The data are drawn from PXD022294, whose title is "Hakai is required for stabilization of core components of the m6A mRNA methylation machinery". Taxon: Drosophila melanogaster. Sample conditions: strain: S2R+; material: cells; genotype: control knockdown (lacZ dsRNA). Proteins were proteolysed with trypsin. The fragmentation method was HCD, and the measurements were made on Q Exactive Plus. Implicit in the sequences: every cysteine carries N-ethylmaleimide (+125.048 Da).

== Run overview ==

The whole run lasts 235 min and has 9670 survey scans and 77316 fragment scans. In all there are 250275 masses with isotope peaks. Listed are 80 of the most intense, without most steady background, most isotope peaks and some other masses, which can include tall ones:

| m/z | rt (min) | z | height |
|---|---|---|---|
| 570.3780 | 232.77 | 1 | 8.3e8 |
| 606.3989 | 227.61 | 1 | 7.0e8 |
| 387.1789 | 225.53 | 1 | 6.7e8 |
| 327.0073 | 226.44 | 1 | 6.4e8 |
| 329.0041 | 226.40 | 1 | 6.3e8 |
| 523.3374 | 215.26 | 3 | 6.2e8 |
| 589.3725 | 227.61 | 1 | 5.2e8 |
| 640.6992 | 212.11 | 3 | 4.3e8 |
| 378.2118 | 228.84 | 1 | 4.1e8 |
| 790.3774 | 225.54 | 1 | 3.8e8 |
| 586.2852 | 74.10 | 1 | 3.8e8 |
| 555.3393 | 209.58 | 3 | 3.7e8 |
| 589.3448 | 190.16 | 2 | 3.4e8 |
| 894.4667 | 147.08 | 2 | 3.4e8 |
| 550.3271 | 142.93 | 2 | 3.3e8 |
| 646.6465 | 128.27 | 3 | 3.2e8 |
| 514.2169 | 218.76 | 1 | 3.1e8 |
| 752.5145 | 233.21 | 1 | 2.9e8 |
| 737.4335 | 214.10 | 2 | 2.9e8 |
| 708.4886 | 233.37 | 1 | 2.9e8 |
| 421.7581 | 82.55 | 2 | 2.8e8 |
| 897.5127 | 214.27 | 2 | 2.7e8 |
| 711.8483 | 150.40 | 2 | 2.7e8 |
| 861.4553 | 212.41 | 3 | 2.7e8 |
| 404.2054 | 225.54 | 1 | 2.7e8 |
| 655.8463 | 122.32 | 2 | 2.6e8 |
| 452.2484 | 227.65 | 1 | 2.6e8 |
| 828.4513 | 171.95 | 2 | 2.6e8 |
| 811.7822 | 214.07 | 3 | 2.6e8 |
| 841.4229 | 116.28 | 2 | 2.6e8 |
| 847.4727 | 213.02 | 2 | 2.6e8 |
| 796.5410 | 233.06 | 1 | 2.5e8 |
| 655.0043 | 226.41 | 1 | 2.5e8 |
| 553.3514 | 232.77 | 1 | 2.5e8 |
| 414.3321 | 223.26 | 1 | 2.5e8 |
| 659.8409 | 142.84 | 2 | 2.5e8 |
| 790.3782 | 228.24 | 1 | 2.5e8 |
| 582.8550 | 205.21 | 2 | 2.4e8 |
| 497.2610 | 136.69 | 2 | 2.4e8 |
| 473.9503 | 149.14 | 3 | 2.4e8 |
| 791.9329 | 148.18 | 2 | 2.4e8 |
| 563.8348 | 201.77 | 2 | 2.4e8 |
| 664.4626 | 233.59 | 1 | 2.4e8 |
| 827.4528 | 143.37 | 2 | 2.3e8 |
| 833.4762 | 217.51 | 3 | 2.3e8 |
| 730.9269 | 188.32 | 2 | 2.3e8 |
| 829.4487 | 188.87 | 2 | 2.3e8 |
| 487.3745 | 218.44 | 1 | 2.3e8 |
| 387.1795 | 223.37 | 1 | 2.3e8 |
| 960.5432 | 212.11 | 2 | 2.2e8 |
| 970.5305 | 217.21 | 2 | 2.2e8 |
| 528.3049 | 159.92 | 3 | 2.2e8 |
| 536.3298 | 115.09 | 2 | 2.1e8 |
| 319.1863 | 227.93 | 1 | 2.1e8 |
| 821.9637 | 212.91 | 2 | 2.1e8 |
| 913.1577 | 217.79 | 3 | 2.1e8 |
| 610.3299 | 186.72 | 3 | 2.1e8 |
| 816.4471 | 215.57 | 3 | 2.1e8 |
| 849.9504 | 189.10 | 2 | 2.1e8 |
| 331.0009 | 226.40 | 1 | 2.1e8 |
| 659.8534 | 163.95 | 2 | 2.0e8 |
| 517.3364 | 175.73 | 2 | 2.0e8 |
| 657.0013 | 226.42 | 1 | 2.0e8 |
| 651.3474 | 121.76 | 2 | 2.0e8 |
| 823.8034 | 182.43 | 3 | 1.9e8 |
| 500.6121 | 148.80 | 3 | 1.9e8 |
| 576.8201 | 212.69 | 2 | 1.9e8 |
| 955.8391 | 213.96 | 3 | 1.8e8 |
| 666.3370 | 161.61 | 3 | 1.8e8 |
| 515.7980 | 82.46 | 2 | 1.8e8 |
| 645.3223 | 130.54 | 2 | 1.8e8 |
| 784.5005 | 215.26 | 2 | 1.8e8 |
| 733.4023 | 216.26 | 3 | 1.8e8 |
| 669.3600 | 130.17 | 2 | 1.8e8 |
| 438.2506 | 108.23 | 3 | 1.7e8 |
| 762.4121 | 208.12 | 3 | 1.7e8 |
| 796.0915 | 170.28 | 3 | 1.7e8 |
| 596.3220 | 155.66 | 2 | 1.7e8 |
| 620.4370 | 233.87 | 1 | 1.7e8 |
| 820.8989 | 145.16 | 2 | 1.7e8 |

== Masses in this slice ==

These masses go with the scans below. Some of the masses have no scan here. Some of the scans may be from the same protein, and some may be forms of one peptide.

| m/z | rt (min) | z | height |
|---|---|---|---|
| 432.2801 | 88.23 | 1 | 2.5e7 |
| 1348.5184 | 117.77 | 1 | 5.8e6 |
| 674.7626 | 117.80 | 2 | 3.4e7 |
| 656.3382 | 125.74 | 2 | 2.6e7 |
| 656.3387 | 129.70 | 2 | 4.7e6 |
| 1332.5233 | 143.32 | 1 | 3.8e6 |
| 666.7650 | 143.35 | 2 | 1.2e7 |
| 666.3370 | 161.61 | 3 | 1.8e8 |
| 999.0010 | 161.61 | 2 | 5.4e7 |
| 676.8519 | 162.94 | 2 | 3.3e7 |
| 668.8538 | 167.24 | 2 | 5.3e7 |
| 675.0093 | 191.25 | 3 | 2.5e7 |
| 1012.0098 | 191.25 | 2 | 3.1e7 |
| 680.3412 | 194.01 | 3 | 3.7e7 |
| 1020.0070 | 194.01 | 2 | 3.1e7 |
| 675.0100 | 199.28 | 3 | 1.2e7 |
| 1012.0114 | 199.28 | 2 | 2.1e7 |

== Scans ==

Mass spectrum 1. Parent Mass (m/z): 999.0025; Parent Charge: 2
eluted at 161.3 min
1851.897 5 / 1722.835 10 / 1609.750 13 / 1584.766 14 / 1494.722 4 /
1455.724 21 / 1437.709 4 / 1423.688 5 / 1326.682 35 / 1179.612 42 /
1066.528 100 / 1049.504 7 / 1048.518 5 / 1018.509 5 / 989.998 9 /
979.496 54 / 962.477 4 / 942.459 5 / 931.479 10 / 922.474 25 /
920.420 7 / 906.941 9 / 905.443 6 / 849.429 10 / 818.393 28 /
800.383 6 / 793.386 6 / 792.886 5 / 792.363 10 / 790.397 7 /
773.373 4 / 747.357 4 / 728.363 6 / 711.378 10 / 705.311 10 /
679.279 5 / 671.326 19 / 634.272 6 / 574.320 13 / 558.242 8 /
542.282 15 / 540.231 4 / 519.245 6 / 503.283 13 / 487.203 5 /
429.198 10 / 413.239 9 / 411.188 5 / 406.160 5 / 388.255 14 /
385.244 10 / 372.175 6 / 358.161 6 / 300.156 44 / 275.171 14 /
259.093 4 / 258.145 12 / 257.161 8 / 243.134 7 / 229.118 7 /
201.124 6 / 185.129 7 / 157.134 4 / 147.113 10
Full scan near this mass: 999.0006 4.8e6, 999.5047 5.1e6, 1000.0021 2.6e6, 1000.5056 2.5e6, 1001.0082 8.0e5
Shortlist:
  LADLEEFISGPNHADIQK: 0.99
Peak assignments:
mz,ion
147.113,y1
275.171,y2
388.255,y3
503.283,y4
574.320,y5
711.378,y6
922.474,y8
979.496,y9
1066.528,y10
1179.612,y11
1326.682,y12
1455.724,y13
728.363,y13++
1584.766,y14
792.886,y14++
849.429,y15++
906.941,y16++
942.459,y17++
185.129,b2
300.156,b3
413.239,b4
542.282,b5
671.326,b6
818.393,b7
931.479,b8
1018.509,b9
1423.688,b13
1494.722,b14
1609.750,b15
1722.835,b16
257.161,y2-H2O
258.145,y2-NH3
905.443,y8-NH3
962.477,y9-NH3
1048.518,y10-H2O
1049.504,y10-NH3
1437.709,y13-H2O
800.383,b7-H2O
157.134,a2
385.244,a4
790.397,a7
989.998,precursor-H2O++
201.124,internal IS
229.118,internal DL
243.134,internal LE
259.093,internal EE
358.161,internal DLE
372.175,internal LEE
406.160,internal EEF
429.198,internal ADLE
487.203,internal DLEE
519.245,internal LEEF
793.386,y14++ M+1

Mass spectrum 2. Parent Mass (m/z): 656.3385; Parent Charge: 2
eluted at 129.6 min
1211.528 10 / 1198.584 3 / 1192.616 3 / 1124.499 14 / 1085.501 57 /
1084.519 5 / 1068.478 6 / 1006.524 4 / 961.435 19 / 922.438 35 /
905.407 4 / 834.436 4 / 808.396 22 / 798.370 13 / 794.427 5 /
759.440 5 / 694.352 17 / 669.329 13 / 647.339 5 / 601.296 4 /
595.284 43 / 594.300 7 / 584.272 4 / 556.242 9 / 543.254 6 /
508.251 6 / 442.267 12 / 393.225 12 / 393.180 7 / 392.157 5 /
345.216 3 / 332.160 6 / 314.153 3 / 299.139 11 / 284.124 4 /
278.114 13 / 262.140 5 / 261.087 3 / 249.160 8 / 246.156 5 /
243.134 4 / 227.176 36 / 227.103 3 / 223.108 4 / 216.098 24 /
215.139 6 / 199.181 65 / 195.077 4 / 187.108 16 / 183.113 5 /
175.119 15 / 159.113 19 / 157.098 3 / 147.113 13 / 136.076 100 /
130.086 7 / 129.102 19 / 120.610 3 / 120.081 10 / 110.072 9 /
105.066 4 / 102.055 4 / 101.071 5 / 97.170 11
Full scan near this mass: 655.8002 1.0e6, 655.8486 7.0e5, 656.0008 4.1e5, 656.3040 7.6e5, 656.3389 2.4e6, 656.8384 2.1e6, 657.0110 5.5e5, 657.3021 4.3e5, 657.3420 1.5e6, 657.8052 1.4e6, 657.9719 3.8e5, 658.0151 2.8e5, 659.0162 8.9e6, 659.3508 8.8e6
Shortlist:
  LLYNNVSN[+0.9840]FAR: 0.99
Peak assignments:
mz,ion
175.119,y1
246.156,y2
393.225,y3
508.251,y4
595.284,y5
694.352,y6
808.396,y7
922.438,y8
1085.501,y9
543.254,y9++
1198.584,y10
227.176,b2
905.407,y8-NH3
1068.478,y9-NH3
601.296,b5-NH3
199.181,a2
647.339,precursor-H2O++
159.113,internal VS-CO
187.108,internal VS
278.114,internal YN
392.157,internal YNN
120.081,imm(F)
136.076,imm(Y)

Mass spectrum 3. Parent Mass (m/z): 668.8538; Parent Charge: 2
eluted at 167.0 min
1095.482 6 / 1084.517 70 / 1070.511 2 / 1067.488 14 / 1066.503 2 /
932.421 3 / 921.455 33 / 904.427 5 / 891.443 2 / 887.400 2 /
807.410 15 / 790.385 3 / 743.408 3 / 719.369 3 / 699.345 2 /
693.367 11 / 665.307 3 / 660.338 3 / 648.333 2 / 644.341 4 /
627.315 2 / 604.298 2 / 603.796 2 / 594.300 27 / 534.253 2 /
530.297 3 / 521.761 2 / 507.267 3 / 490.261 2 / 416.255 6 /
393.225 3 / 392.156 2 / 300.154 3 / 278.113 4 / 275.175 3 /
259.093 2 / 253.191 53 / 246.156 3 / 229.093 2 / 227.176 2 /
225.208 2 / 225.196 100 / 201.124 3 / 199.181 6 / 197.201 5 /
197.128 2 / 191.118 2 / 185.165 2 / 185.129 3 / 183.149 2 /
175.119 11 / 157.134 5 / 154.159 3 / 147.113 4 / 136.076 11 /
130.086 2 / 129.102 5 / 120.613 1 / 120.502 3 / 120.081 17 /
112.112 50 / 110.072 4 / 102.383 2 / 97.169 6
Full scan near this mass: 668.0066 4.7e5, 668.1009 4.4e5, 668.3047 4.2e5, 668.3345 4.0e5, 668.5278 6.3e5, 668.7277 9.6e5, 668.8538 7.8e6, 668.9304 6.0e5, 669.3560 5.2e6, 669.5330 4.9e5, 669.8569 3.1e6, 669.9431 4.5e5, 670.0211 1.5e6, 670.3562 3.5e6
Relative to scan 2, this peptide measures about 25.03 Da heavier. Shared peaks include scan 2's y1, y2 and y3.
Shortlist:
  [+26.0157]-LLYNNVSNFAR: 0.65
Peak assignments:
mz,ion
175.119,y1
246.156,y2
393.225,y3
507.267,y4
594.300,y5
693.367,y6
807.410,y7
921.455,y8
1084.517,y9
253.191,b2
416.255,b3
530.297,b4
644.341,b5
743.408,b6
790.385,y7-NH3
904.427,y8-NH3
1066.503,y9-H2O
1067.488,y9-NH3
534.253,y9-NH3++
627.315,b5-NH3
112.112,a1
225.196,a2
660.338,precursor-NH3++
229.093,internal NN
278.113,internal YN
392.156,internal YNN
120.081,imm(F)
136.076,imm(Y)

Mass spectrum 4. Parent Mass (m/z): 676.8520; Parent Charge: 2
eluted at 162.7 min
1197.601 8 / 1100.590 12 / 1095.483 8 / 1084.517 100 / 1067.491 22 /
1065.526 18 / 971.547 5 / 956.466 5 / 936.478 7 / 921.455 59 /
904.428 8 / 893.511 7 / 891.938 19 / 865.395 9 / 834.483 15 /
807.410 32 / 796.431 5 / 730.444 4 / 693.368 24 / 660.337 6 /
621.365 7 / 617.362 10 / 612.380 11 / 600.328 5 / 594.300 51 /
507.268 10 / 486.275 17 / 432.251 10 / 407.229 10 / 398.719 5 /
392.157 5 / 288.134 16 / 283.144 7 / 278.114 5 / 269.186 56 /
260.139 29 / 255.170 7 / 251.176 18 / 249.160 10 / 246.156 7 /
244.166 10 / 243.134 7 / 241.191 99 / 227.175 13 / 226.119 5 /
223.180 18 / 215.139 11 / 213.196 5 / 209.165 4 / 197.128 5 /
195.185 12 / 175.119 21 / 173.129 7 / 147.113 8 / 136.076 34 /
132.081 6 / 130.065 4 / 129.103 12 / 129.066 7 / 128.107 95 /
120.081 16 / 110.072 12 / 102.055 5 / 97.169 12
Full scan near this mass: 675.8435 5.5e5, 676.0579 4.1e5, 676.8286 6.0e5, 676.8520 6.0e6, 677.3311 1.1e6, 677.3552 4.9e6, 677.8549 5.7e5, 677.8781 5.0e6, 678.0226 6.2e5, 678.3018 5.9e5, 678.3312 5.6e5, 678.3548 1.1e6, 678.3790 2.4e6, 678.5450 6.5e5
Shortlist:
  [+42.0106]-LLYNNVSNFAR: 0.80
Peak assignments:
mz,ion
175.119,y1
246.156,y2
507.268,y4
594.300,y5
693.368,y6
807.410,y7
921.455,y8
1084.517,y9
1197.601,y10
269.186,b2
432.251,b3
660.337,b5
904.428,y8-NH3
1067.491,y9-NH3
251.176,b2-H2O
128.107,a1
241.191,a2
278.114,internal YN
392.157,internal YNN
120.081,imm(F)
136.076,imm(Y)

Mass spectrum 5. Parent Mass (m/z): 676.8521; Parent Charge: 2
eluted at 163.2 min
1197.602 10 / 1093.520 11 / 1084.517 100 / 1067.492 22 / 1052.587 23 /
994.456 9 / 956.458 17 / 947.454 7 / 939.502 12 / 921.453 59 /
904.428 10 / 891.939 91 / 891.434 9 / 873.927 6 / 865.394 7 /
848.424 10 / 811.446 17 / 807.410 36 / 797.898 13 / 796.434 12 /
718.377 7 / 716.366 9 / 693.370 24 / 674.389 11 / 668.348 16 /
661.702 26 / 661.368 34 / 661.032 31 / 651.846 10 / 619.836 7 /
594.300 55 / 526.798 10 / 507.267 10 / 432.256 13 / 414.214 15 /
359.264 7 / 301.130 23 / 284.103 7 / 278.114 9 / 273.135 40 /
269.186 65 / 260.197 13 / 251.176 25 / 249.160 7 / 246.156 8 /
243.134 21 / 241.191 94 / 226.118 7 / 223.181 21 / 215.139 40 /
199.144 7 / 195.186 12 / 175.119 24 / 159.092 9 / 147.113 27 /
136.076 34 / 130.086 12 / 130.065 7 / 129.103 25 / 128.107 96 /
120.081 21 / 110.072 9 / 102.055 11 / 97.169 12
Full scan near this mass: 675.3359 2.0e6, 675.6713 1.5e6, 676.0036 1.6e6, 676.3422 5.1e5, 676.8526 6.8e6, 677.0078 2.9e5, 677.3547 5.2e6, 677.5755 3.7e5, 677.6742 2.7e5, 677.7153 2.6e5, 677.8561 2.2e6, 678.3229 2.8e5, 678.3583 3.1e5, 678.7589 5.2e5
Shortlist:
  [+42.0106]-LLYNNVSNFAR: 0.85
Peak assignments:
mz,ion
175.119,y1
246.156,y2
507.267,y4
594.300,y5
693.370,y6
807.410,y7
921.453,y8
1084.517,y9
1197.602,y10
269.186,b2
904.428,y8-NH3
1067.492,y9-NH3
251.176,b2-H2O
128.107,a1
241.191,a2
278.114,internal YN
120.081,imm(F)
136.076,imm(Y)

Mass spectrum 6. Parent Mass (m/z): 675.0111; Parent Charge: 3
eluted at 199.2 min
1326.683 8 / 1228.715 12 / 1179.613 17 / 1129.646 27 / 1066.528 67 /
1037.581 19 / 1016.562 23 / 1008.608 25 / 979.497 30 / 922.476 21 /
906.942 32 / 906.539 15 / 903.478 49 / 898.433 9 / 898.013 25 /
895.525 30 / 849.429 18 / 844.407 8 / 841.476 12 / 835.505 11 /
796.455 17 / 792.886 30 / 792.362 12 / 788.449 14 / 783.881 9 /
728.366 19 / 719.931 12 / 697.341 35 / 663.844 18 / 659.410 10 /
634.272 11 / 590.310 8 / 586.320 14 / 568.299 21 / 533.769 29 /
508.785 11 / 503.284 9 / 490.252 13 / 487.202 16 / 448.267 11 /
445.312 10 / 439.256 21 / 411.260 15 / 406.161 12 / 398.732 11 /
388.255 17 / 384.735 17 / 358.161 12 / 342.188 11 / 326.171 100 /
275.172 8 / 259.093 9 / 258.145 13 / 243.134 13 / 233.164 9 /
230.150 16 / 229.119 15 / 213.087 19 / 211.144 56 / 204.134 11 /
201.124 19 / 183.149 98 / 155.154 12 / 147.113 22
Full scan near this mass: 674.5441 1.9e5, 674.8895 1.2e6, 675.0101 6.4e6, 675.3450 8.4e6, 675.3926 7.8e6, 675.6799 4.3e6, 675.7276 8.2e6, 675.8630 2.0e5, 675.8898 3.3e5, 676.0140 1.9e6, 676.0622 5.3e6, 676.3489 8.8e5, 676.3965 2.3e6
Against scan 1, the neutral mass is about 26.02 Da heavier. Shared peaks include scan 1's y9, y10, y11, y12, y13++, y14++, y15++ and y16++. Shifted by that mass: scan 1's b2 to 211.144, b3 to 326.171, b4 to 439.256, b5 to 568.299, b6 to 697.341.
Shortlist:
  [+26.0157]-LADLEEFISGPNHADIQK: 0.85
Peak assignments:
mz,ion
147.113,y1
275.172,y2
388.255,y3
503.284,y4
922.476,y8
979.497,y9
490.252,y9++
1066.528,y10
533.769,y10++
1179.613,y11
590.310,y11++
1326.683,y12
663.844,y12++
728.366,y13++
792.886,y14++
849.429,y15++
906.942,y16++
211.144,b2
326.171,b3
439.256,b4
568.299,b5
697.341,b6
844.407,b7
258.145,y2-NH3
783.881,y14-H2O++
898.433,y16-NH3++
183.149,a2
411.260,a4
201.124,internal IS
229.119,internal DL
243.134,internal LE
259.093,internal EE
358.161,internal DLE
406.161,internal EEF
487.202,internal DLEE

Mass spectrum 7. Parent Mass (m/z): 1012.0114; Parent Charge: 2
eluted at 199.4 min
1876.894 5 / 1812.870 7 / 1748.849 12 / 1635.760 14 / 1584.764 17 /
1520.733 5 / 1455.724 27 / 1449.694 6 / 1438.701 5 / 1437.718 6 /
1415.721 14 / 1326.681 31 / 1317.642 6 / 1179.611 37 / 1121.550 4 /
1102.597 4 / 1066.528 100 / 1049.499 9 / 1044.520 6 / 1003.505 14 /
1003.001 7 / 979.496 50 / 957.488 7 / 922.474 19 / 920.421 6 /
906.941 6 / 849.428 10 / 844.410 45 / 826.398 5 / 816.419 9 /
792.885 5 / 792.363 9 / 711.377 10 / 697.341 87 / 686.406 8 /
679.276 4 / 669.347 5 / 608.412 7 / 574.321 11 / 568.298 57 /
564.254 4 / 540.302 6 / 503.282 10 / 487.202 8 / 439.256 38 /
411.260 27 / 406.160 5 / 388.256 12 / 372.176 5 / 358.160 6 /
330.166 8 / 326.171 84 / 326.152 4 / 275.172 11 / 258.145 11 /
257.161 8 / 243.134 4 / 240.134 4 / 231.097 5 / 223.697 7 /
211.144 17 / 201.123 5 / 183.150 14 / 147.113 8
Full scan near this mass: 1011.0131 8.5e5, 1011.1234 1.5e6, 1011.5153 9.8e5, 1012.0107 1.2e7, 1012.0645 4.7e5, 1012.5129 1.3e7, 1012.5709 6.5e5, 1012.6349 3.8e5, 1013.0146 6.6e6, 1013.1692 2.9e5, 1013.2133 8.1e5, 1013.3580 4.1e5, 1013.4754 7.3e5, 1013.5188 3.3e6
The same neutral mass as scan 6, in a different charge state and at about the same time. Shared peaks include scan 6's y8, y9, y10, y11, y12, y14++, y15++ and y16++.
Shortlist:
  [+26.0157]-LADLEEFISGPNHADIQK: 0.90
Peak assignments:
mz,ion
147.113,y1
275.172,y2
388.256,y3
503.282,y4
574.321,y5
711.377,y6
922.474,y8
979.496,y9
1066.528,y10
1179.611,y11
1326.681,y12
1455.724,y13
1584.764,y14
792.885,y14++
849.428,y15++
1812.870,y16
906.941,y16++
211.144,b2
326.171,b3
439.256,b4
568.298,b5
697.341,b6
844.410,b7
957.488,b8
1044.520,b9
1449.694,b13
1520.733,b14
1635.760,b15
1748.849,b16
1876.894,b17
257.161,y2-H2O
258.145,y2-NH3
1049.499,y10-NH3
1437.718,y13-H2O
1438.701,y13-NH3
826.398,b7-H2O
183.150,a2
411.260,a4
540.302,a5
669.347,a6
816.419,a7
1003.001,precursor-H2O++
1003.505,precursor-NH3++
201.123,internal IS
243.134,internal LE
358.160,internal DLE
372.176,internal LEE
406.160,internal EEF
487.202,internal DLEE

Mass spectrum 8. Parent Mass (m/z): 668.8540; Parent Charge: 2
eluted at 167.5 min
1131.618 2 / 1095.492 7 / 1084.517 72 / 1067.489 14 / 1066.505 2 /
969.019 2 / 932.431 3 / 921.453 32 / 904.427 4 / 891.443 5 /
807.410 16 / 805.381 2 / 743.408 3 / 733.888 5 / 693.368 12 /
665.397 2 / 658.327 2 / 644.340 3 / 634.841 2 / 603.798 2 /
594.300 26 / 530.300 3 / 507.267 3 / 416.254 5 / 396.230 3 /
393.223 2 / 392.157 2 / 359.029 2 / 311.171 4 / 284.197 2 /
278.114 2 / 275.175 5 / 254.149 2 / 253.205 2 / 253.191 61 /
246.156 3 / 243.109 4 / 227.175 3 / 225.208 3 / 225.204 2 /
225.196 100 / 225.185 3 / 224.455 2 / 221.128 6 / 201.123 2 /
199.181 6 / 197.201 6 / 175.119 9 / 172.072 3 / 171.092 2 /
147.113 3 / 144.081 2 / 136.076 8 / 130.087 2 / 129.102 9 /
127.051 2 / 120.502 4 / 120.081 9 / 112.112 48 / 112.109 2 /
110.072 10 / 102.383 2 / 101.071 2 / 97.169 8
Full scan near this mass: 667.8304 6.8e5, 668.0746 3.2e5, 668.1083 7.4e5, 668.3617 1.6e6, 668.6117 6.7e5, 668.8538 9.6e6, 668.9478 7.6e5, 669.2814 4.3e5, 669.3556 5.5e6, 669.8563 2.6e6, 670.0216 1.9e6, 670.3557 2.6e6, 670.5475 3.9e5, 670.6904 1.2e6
Compared with scan 5, this peptide measures about 16.00 Da lighter. The peaks in common include that scan's y1, y2, y4, y5, y6, y7, y8 and y9. Moved by the same mass: scan 5's b2 to 253.191.
Shortlist:
  [+26.0157]-LLYNNVSNFAR: 0.75
Peak assignments:
mz,ion
175.119,y1
246.156,y2
393.223,y3
507.267,y4
594.300,y5
693.368,y6
807.410,y7
921.453,y8
1084.517,y9
253.191,b2
416.254,b3
530.300,b4
644.340,b5
743.408,b6
904.427,y8-NH3
1066.505,y9-H2O
1067.489,y9-NH3
112.112,a1
225.196,a2
278.114,internal YN
392.157,internal YNN
120.081,imm(F)
136.076,imm(Y)

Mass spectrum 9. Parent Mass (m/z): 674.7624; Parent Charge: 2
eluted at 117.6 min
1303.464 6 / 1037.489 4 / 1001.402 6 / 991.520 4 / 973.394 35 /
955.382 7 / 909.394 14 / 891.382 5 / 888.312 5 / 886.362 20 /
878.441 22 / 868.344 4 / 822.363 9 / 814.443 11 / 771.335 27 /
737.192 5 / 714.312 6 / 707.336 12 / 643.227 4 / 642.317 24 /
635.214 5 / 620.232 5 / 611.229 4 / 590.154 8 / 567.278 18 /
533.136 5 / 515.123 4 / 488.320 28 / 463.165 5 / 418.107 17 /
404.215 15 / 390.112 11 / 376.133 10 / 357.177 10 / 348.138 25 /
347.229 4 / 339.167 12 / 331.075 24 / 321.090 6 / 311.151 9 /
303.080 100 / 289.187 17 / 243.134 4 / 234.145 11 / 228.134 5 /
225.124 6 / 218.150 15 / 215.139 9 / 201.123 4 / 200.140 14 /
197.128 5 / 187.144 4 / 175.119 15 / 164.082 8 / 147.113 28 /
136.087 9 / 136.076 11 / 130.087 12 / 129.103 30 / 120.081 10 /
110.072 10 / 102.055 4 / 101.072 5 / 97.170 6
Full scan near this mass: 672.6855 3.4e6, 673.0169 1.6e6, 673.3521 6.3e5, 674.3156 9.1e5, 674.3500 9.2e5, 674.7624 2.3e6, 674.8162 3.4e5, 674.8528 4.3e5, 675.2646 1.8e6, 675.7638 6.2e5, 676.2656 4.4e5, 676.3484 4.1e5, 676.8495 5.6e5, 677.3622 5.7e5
Shortlist:
  CFSDGM[+15.9949]YDAAK: 0.99
Peak assignments:
mz,ion
147.113,y1
218.150,y2
289.187,y3
404.215,y4
567.278,y5
714.312,y6
771.335,y7
886.362,y8
973.394,y9
376.133,b2
463.165,b3
635.214,b5
129.103,y1-H2O
130.087,y1-NH3
200.140,y2-H2O
201.123,y2-NH3
707.336,y7-CH4SO
822.363,y8-CH4SO
868.344,y8-H2O
909.394,y9-CH4SO
955.382,y9-H2O
348.138,a2
120.081,imm(F)
136.076,imm(Y)

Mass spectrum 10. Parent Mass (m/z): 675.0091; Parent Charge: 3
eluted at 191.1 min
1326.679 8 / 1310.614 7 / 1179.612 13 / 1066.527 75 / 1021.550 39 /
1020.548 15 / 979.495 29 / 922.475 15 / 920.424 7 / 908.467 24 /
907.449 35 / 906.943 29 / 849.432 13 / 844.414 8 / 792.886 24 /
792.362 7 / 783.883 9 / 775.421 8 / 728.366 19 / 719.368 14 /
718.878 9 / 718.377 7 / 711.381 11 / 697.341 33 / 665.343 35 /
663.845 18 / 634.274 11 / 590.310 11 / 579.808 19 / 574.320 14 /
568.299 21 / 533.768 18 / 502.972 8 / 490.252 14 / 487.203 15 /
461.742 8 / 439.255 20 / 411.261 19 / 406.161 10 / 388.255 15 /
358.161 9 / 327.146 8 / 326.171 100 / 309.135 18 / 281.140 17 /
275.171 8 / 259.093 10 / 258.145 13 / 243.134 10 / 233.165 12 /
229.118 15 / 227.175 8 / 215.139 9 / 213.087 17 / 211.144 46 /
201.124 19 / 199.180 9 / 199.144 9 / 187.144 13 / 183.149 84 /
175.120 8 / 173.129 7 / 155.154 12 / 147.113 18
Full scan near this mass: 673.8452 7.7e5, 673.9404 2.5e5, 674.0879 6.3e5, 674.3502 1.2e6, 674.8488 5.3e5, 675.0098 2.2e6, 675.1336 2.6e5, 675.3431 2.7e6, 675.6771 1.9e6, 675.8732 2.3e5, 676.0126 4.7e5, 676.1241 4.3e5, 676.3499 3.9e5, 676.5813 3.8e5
Same neutral mass as scan 7, at another charge, but 8 min earlier. Shared peaks include that scan's y8, y9, y10, y11, y12, y14++, y15++ and y16++.
Shortlist:
  [+26.0157]-LADLEEFISGPNHADIQK: 0.85
Peak assignments:
mz,ion
147.113,y1
275.171,y2
388.255,y3
574.320,y5
711.381,y6
922.475,y8
461.742,y8++
979.495,y9
490.252,y9++
1066.527,y10
533.768,y10++
1179.612,y11
590.310,y11++
1326.679,y12
663.845,y12++
728.366,y13++
792.886,y14++
849.432,y15++
906.943,y16++
211.144,b2
326.171,b3
439.255,b4
568.299,b5
697.341,b6
844.414,b7
258.145,y2-NH3
783.883,y14-H2O++
183.149,a2
411.261,a4
173.129,internal IS-CO
201.124,internal IS
215.139,internal LE-CO
229.118,internal DL
243.134,internal LE
259.093,internal EE
358.161,internal DLE
406.161,internal EEF
487.203,internal DLEE
907.449,y16++ M+1

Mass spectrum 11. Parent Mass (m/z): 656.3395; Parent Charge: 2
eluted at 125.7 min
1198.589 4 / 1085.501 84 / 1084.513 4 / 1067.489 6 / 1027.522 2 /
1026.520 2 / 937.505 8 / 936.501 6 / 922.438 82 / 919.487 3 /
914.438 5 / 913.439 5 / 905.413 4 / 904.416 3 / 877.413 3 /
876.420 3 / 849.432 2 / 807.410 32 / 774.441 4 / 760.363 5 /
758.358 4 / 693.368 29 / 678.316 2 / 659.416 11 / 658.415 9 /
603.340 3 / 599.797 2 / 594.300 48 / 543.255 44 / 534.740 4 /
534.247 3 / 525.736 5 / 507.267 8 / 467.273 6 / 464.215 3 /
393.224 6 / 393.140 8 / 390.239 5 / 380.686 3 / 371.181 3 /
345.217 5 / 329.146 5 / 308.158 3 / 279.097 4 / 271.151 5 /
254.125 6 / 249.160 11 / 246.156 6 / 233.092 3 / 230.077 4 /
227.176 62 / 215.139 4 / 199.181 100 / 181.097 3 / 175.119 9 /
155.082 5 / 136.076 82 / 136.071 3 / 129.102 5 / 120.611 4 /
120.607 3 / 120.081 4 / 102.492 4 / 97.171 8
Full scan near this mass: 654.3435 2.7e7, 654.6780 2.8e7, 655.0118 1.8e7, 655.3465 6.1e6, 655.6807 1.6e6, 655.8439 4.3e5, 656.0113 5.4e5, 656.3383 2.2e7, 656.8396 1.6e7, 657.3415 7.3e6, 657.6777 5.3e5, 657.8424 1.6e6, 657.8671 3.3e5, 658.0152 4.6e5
The same precursor as scan 2, but 4 min earlier. A modification may sit on another residue here, which would move the fragments between the two sites. Shared peaks include scan 2's b2, y1, y2, y3, y8, y9, y9++ and y10.
Shortlist:
  LLYN[+0.9840]NVSNFAR: 0.99
Peak assignments:
mz,ion
175.119,y1
246.156,y2
393.224,y3
507.267,y4
594.300,y5
693.368,y6
807.410,y7
922.438,y8
1085.501,y9
543.255,y9++
1198.589,y10
599.797,y10++
227.176,b2
390.239,b3
905.413,y8-NH3
1067.489,y9-H2O
534.247,y9-H2O++
534.740,y9-NH3++
199.181,a2
230.077,internal N[+0.9840]N
279.097,internal YN[+0.9840]
329.146,internal N[+0.9840]NV
393.140,internal YN[+0.9840]N
120.081,imm(F)
136.076,imm(Y)

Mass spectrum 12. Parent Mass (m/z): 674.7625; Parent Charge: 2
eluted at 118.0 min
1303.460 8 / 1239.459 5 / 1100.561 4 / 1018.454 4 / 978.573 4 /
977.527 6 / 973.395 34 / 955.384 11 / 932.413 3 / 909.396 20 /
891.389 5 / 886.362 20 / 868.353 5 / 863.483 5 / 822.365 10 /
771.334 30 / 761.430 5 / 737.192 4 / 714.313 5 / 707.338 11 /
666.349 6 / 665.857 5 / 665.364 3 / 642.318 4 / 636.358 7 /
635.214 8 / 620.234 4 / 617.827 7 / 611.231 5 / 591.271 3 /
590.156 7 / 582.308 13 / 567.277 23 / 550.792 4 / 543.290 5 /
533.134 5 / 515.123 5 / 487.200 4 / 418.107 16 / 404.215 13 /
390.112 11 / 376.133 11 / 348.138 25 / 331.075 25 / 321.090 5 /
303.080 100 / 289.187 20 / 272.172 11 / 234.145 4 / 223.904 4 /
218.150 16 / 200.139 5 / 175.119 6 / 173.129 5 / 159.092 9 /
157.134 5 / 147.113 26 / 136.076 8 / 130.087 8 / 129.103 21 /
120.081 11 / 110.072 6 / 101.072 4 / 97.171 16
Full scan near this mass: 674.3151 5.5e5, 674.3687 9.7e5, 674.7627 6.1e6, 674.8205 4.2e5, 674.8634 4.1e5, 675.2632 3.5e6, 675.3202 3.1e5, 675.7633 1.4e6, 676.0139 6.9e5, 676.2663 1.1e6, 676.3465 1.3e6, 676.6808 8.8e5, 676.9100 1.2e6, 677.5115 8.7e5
Same precursor as scan 9 and at about the same time. Shared peaks include that scan's y2, y3, y4, y5, y6, y7, y8 and y9.
Shortlist:
  CFSDGM[+15.9949]YDAAK: 0.99
Peak assignments:
mz,ion
147.113,y1
218.150,y2
289.187,y3
404.215,y4
567.277,y5
714.313,y6
771.334,y7
886.362,y8
973.395,y9
487.200,y9++
376.133,b2
635.214,b5
129.103,y1-H2O
130.087,y1-NH3
200.139,y2-H2O
707.338,y7-CH4SO
822.365,y8-CH4SO
868.353,y8-H2O
909.396,y9-CH4SO
955.384,y9-H2O
348.138,a2
120.081,imm(F)
136.076,imm(Y)

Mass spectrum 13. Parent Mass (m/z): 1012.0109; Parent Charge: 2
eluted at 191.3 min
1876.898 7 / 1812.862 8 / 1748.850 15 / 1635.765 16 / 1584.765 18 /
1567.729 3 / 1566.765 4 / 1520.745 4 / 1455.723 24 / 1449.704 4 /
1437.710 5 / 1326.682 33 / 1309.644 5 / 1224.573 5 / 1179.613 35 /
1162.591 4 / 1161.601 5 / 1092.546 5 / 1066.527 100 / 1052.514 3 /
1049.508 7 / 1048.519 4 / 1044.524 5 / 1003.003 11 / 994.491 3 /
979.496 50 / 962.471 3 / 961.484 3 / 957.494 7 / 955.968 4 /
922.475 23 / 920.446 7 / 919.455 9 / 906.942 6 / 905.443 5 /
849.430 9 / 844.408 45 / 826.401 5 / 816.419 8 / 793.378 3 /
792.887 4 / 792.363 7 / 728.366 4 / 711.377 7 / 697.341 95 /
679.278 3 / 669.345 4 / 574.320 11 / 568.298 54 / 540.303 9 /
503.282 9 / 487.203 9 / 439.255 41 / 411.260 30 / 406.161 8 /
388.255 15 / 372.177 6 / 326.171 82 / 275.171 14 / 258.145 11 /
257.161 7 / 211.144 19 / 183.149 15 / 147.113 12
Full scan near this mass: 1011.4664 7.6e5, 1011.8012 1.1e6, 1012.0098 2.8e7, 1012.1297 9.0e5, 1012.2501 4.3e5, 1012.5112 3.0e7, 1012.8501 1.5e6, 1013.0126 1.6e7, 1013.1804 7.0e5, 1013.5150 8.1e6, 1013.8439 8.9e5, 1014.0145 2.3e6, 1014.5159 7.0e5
The same precursor as scan 7, but 8 min earlier. The peaks in common include that scan's y11, y12, y13, y14, y14++, y15++, y16 and y16++.
Shortlist:
  [+26.0157]-LADLEEFISGPNHADIQK: 0.90
Peak assignments:
mz,ion
147.113,y1
275.171,y2
388.255,y3
503.282,y4
574.320,y5
711.377,y6
922.475,y8
979.496,y9
1066.527,y10
1179.613,y11
1326.682,y12
1455.723,y13
728.366,y13++
1584.765,y14
792.887,y14++
849.430,y15++
1812.862,y16
906.942,y16++
211.144,b2
326.171,b3
439.255,b4
568.298,b5
697.341,b6
844.408,b7
957.494,b8
1044.524,b9
1449.704,b13
1520.745,b14
1635.765,b15
1748.850,b16
1876.898,b17
257.161,y2-H2O
258.145,y2-NH3
905.443,y8-NH3
961.484,y9-H2O
962.471,y9-NH3
1048.519,y10-H2O
1049.508,y10-NH3
1161.601,y11-H2O
1162.591,y11-NH3
1309.644,y12-NH3
1437.710,y13-H2O
1566.765,y14-H2O
1567.729,y14-NH3
826.401,b7-H2O
183.149,a2
411.260,a4
540.303,a5
669.345,a6
816.419,a7
1003.003,precursor-H2O++
372.177,internal LEE
406.161,internal EEF
487.203,internal DLEE

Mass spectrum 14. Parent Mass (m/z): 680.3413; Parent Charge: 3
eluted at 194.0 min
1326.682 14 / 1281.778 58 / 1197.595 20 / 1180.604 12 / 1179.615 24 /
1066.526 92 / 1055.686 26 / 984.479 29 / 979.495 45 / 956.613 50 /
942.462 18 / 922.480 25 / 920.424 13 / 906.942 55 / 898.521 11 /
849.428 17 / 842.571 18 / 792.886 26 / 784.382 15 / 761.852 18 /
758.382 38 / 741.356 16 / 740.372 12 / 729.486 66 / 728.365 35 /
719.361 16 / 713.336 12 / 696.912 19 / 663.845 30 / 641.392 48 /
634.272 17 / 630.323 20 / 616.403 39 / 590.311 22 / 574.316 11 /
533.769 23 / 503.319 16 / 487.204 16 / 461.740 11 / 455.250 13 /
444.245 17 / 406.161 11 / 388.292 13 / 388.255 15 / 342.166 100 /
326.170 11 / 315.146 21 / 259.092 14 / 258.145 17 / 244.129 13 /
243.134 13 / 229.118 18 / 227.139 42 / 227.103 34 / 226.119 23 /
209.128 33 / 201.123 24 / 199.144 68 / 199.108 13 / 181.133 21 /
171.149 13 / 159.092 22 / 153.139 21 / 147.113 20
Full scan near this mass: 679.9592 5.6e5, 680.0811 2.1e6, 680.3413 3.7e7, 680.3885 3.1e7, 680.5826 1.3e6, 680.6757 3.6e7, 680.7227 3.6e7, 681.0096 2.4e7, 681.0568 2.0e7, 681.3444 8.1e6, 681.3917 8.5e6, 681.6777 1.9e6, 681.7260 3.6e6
Against scan 1, this peptide measures about 42.01 Da heavier. The peaks in common include scan 1's y10, y11, y12, y13++, y14++, y15++, y16++ and y17++. Moved by the same mass: scan 1's b2 to 227.139, b3 to 342.166, b4 to 455.250, b6 to 713.336.
Shortlist:
  [+42.0106]-LADLEEFISGPNHADIQK: 0.80
Peak assignments:
mz,ion
147.113,y1
388.255,y3
574.316,y5
922.480,y8
461.740,y8++
979.495,y9
1066.526,y10
533.769,y10++
1179.615,y11
590.311,y11++
1326.682,y12
663.845,y12++
728.365,y13++
792.886,y14++
849.428,y15++
906.942,y16++
942.462,y17++
227.139,b2
342.166,b3
455.250,b4
713.336,b6
258.145,y2-NH3
719.361,y13-H2O++
209.128,b2-H2O
199.144,a2
201.123,internal IS
229.118,internal DL
243.134,internal LE
259.092,internal EE
406.161,internal EEF
487.204,internal DLEE

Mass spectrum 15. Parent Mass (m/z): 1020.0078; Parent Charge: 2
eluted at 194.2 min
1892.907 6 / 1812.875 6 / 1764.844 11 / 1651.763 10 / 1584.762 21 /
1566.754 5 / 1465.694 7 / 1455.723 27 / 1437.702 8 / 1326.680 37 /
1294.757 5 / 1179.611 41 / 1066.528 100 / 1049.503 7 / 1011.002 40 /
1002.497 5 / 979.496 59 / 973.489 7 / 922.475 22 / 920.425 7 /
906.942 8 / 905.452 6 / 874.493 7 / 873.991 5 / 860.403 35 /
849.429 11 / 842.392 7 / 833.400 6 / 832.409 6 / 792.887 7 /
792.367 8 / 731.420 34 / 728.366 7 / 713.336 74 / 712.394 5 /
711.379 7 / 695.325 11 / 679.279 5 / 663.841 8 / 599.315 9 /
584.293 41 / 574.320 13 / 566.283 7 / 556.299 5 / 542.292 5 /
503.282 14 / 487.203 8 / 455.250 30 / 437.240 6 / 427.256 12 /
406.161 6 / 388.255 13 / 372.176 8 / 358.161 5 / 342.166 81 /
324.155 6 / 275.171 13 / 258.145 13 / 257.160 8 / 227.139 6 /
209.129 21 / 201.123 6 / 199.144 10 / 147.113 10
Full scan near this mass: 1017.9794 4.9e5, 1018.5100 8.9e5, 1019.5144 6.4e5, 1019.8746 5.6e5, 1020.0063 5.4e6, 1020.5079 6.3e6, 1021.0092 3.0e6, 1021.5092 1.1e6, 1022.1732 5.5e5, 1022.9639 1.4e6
Relative to scan 1, the neutral mass is about 42.01 Da heavier. Shared peaks include scan 1's y11, y12, y13, y13++, y14, y14++, y15++ and y16++. Shifted by that mass: that scan's b2 to 227.139, b3 to 342.166, b4 to 455.250, b5 to 584.293, b6 to 713.336.
Shortlist:
  [+42.0106]-LADLEEFISGPNHADIQK: 0.50
Peak assignments:
mz,ion
147.113,y1
275.171,y2
388.255,y3
503.282,y4
574.320,y5
711.379,y6
922.475,y8
979.496,y9
1066.528,y10
1179.611,y11
1326.680,y12
663.841,y12++
1455.723,y13
728.366,y13++
1584.762,y14
792.887,y14++
849.429,y15++
1812.875,y16
906.942,y16++
227.139,b2
342.166,b3
455.250,b4
584.293,b5
713.336,b6
860.403,b7
973.489,b8
1465.694,b13
1651.763,b15
1764.844,b16
1892.907,b17
257.160,y2-H2O
258.145,y2-NH3
905.452,y8-NH3
1049.503,y10-NH3
1437.702,y13-H2O
1566.754,y14-H2O
209.129,b2-H2O
324.155,b3-H2O
437.240,b4-H2O
566.283,b5-H2O
695.325,b6-H2O
842.392,b7-H2O
199.144,a2
427.256,a4
556.299,a5
832.409,a7
1011.002,precursor-H2O++
201.123,internal IS
358.161,internal DLE
372.176,internal LEE
406.161,internal EEF
487.203,internal DLEE

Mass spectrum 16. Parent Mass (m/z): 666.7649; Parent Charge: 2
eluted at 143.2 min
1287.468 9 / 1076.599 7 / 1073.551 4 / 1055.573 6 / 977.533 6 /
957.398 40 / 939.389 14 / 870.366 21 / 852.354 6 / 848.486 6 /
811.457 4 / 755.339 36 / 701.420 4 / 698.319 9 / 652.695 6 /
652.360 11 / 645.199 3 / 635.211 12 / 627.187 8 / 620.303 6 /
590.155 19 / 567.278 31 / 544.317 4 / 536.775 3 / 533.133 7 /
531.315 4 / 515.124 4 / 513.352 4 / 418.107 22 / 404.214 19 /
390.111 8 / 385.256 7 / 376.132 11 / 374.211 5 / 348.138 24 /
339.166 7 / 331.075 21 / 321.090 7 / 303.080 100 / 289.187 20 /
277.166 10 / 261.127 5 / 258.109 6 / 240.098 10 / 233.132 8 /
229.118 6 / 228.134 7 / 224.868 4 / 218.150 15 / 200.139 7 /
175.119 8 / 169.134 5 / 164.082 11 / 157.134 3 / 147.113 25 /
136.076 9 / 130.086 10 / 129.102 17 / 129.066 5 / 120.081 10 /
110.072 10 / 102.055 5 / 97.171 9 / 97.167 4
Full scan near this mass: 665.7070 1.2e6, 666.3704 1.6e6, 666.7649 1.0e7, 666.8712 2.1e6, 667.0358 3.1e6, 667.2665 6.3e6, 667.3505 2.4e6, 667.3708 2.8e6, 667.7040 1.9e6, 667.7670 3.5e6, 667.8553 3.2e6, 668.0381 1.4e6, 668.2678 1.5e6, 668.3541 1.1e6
Relative to scan 9, the neutral mass is about 15.99 Da lighter. Shared peaks include scan 9's b2, b5, y1, y2, y3, y4 and y5. Moved by the same mass: scan 9's y6 to 698.319, y7 to 755.339, y8 to 870.366, y9 to 957.398.
Shortlist:
  CFSDGMYDAAK: 0.99
Peak assignments:
mz,ion
147.113,y1
218.150,y2
289.187,y3
404.214,y4
567.278,y5
698.319,y6
755.339,y7
870.366,y8
957.398,y9
376.132,b2
635.211,b5
129.102,y1-H2O
130.086,y1-NH3
200.139,y2-H2O
852.354,y8-H2O
939.389,y9-H2O
348.138,a2
120.081,imm(F)
136.076,imm(Y)
Likely co-fragmented peptide: EQVEFAVEAIAK, charge 2, m/z 667.35; its peaks: b2 258.109, y5 531.315, y7 701.420, y8 848.486, y9 977.533, y10 1076.599

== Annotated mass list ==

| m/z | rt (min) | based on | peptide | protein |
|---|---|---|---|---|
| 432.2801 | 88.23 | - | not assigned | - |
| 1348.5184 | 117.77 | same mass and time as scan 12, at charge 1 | CFSDGM[+15.9949]YDAAK | Chc |
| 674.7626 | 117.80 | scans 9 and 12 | CFSDGM[+15.9949]YDAAK | Chc |
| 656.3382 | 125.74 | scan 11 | LLYN[+0.9840]NVSNFAR | Chc |
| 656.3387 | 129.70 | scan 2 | LLYNNVSN[+0.9840]FAR | Chc |
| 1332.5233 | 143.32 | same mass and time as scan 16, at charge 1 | CFSDGMYDAAK | Chc |
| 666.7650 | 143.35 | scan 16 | CFSDGMYDAAK | Chc |
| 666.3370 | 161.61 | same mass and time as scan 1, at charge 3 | LADLEEFISGPNHADIQK | Chc |
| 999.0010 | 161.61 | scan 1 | LADLEEFISGPNHADIQK | Chc |
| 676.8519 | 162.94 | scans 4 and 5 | [+42.0106]-LLYNNVSNFAR | Chc |
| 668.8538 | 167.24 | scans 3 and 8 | [+26.0157]-LLYNNVSNFAR (uncertain) | Chc, if the peptide is right |
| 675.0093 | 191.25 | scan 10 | [+26.0157]-LADLEEFISGPNHADIQK | Chc |
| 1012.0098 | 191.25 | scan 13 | [+26.0157]-LADLEEFISGPNHADIQK | Chc |
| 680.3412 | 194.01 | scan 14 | [+42.0106]-LADLEEFISGPNHADIQK (uncertain) | Chc, if the peptide is right |
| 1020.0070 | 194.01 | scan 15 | [+42.0106]-LADLEEFISGPNHADIQK (uncertain) | Chc, if the peptide is right |
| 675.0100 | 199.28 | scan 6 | [+26.0157]-LADLEEFISGPNHADIQK | Chc |
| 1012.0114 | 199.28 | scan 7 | [+26.0157]-LADLEEFISGPNHADIQK | Chc |

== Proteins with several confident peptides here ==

- Scans 1, 2, 5, 6, 7, 9, 10, 11, 12, 13 and 16: 3 peptides of Clathrin heavy chain (Chc, P29742). These scans cover residues 1184-1201 and 1206-1227 of its 1678 residues. Scans 3, 4, 8, 14 and 15 may belong here too.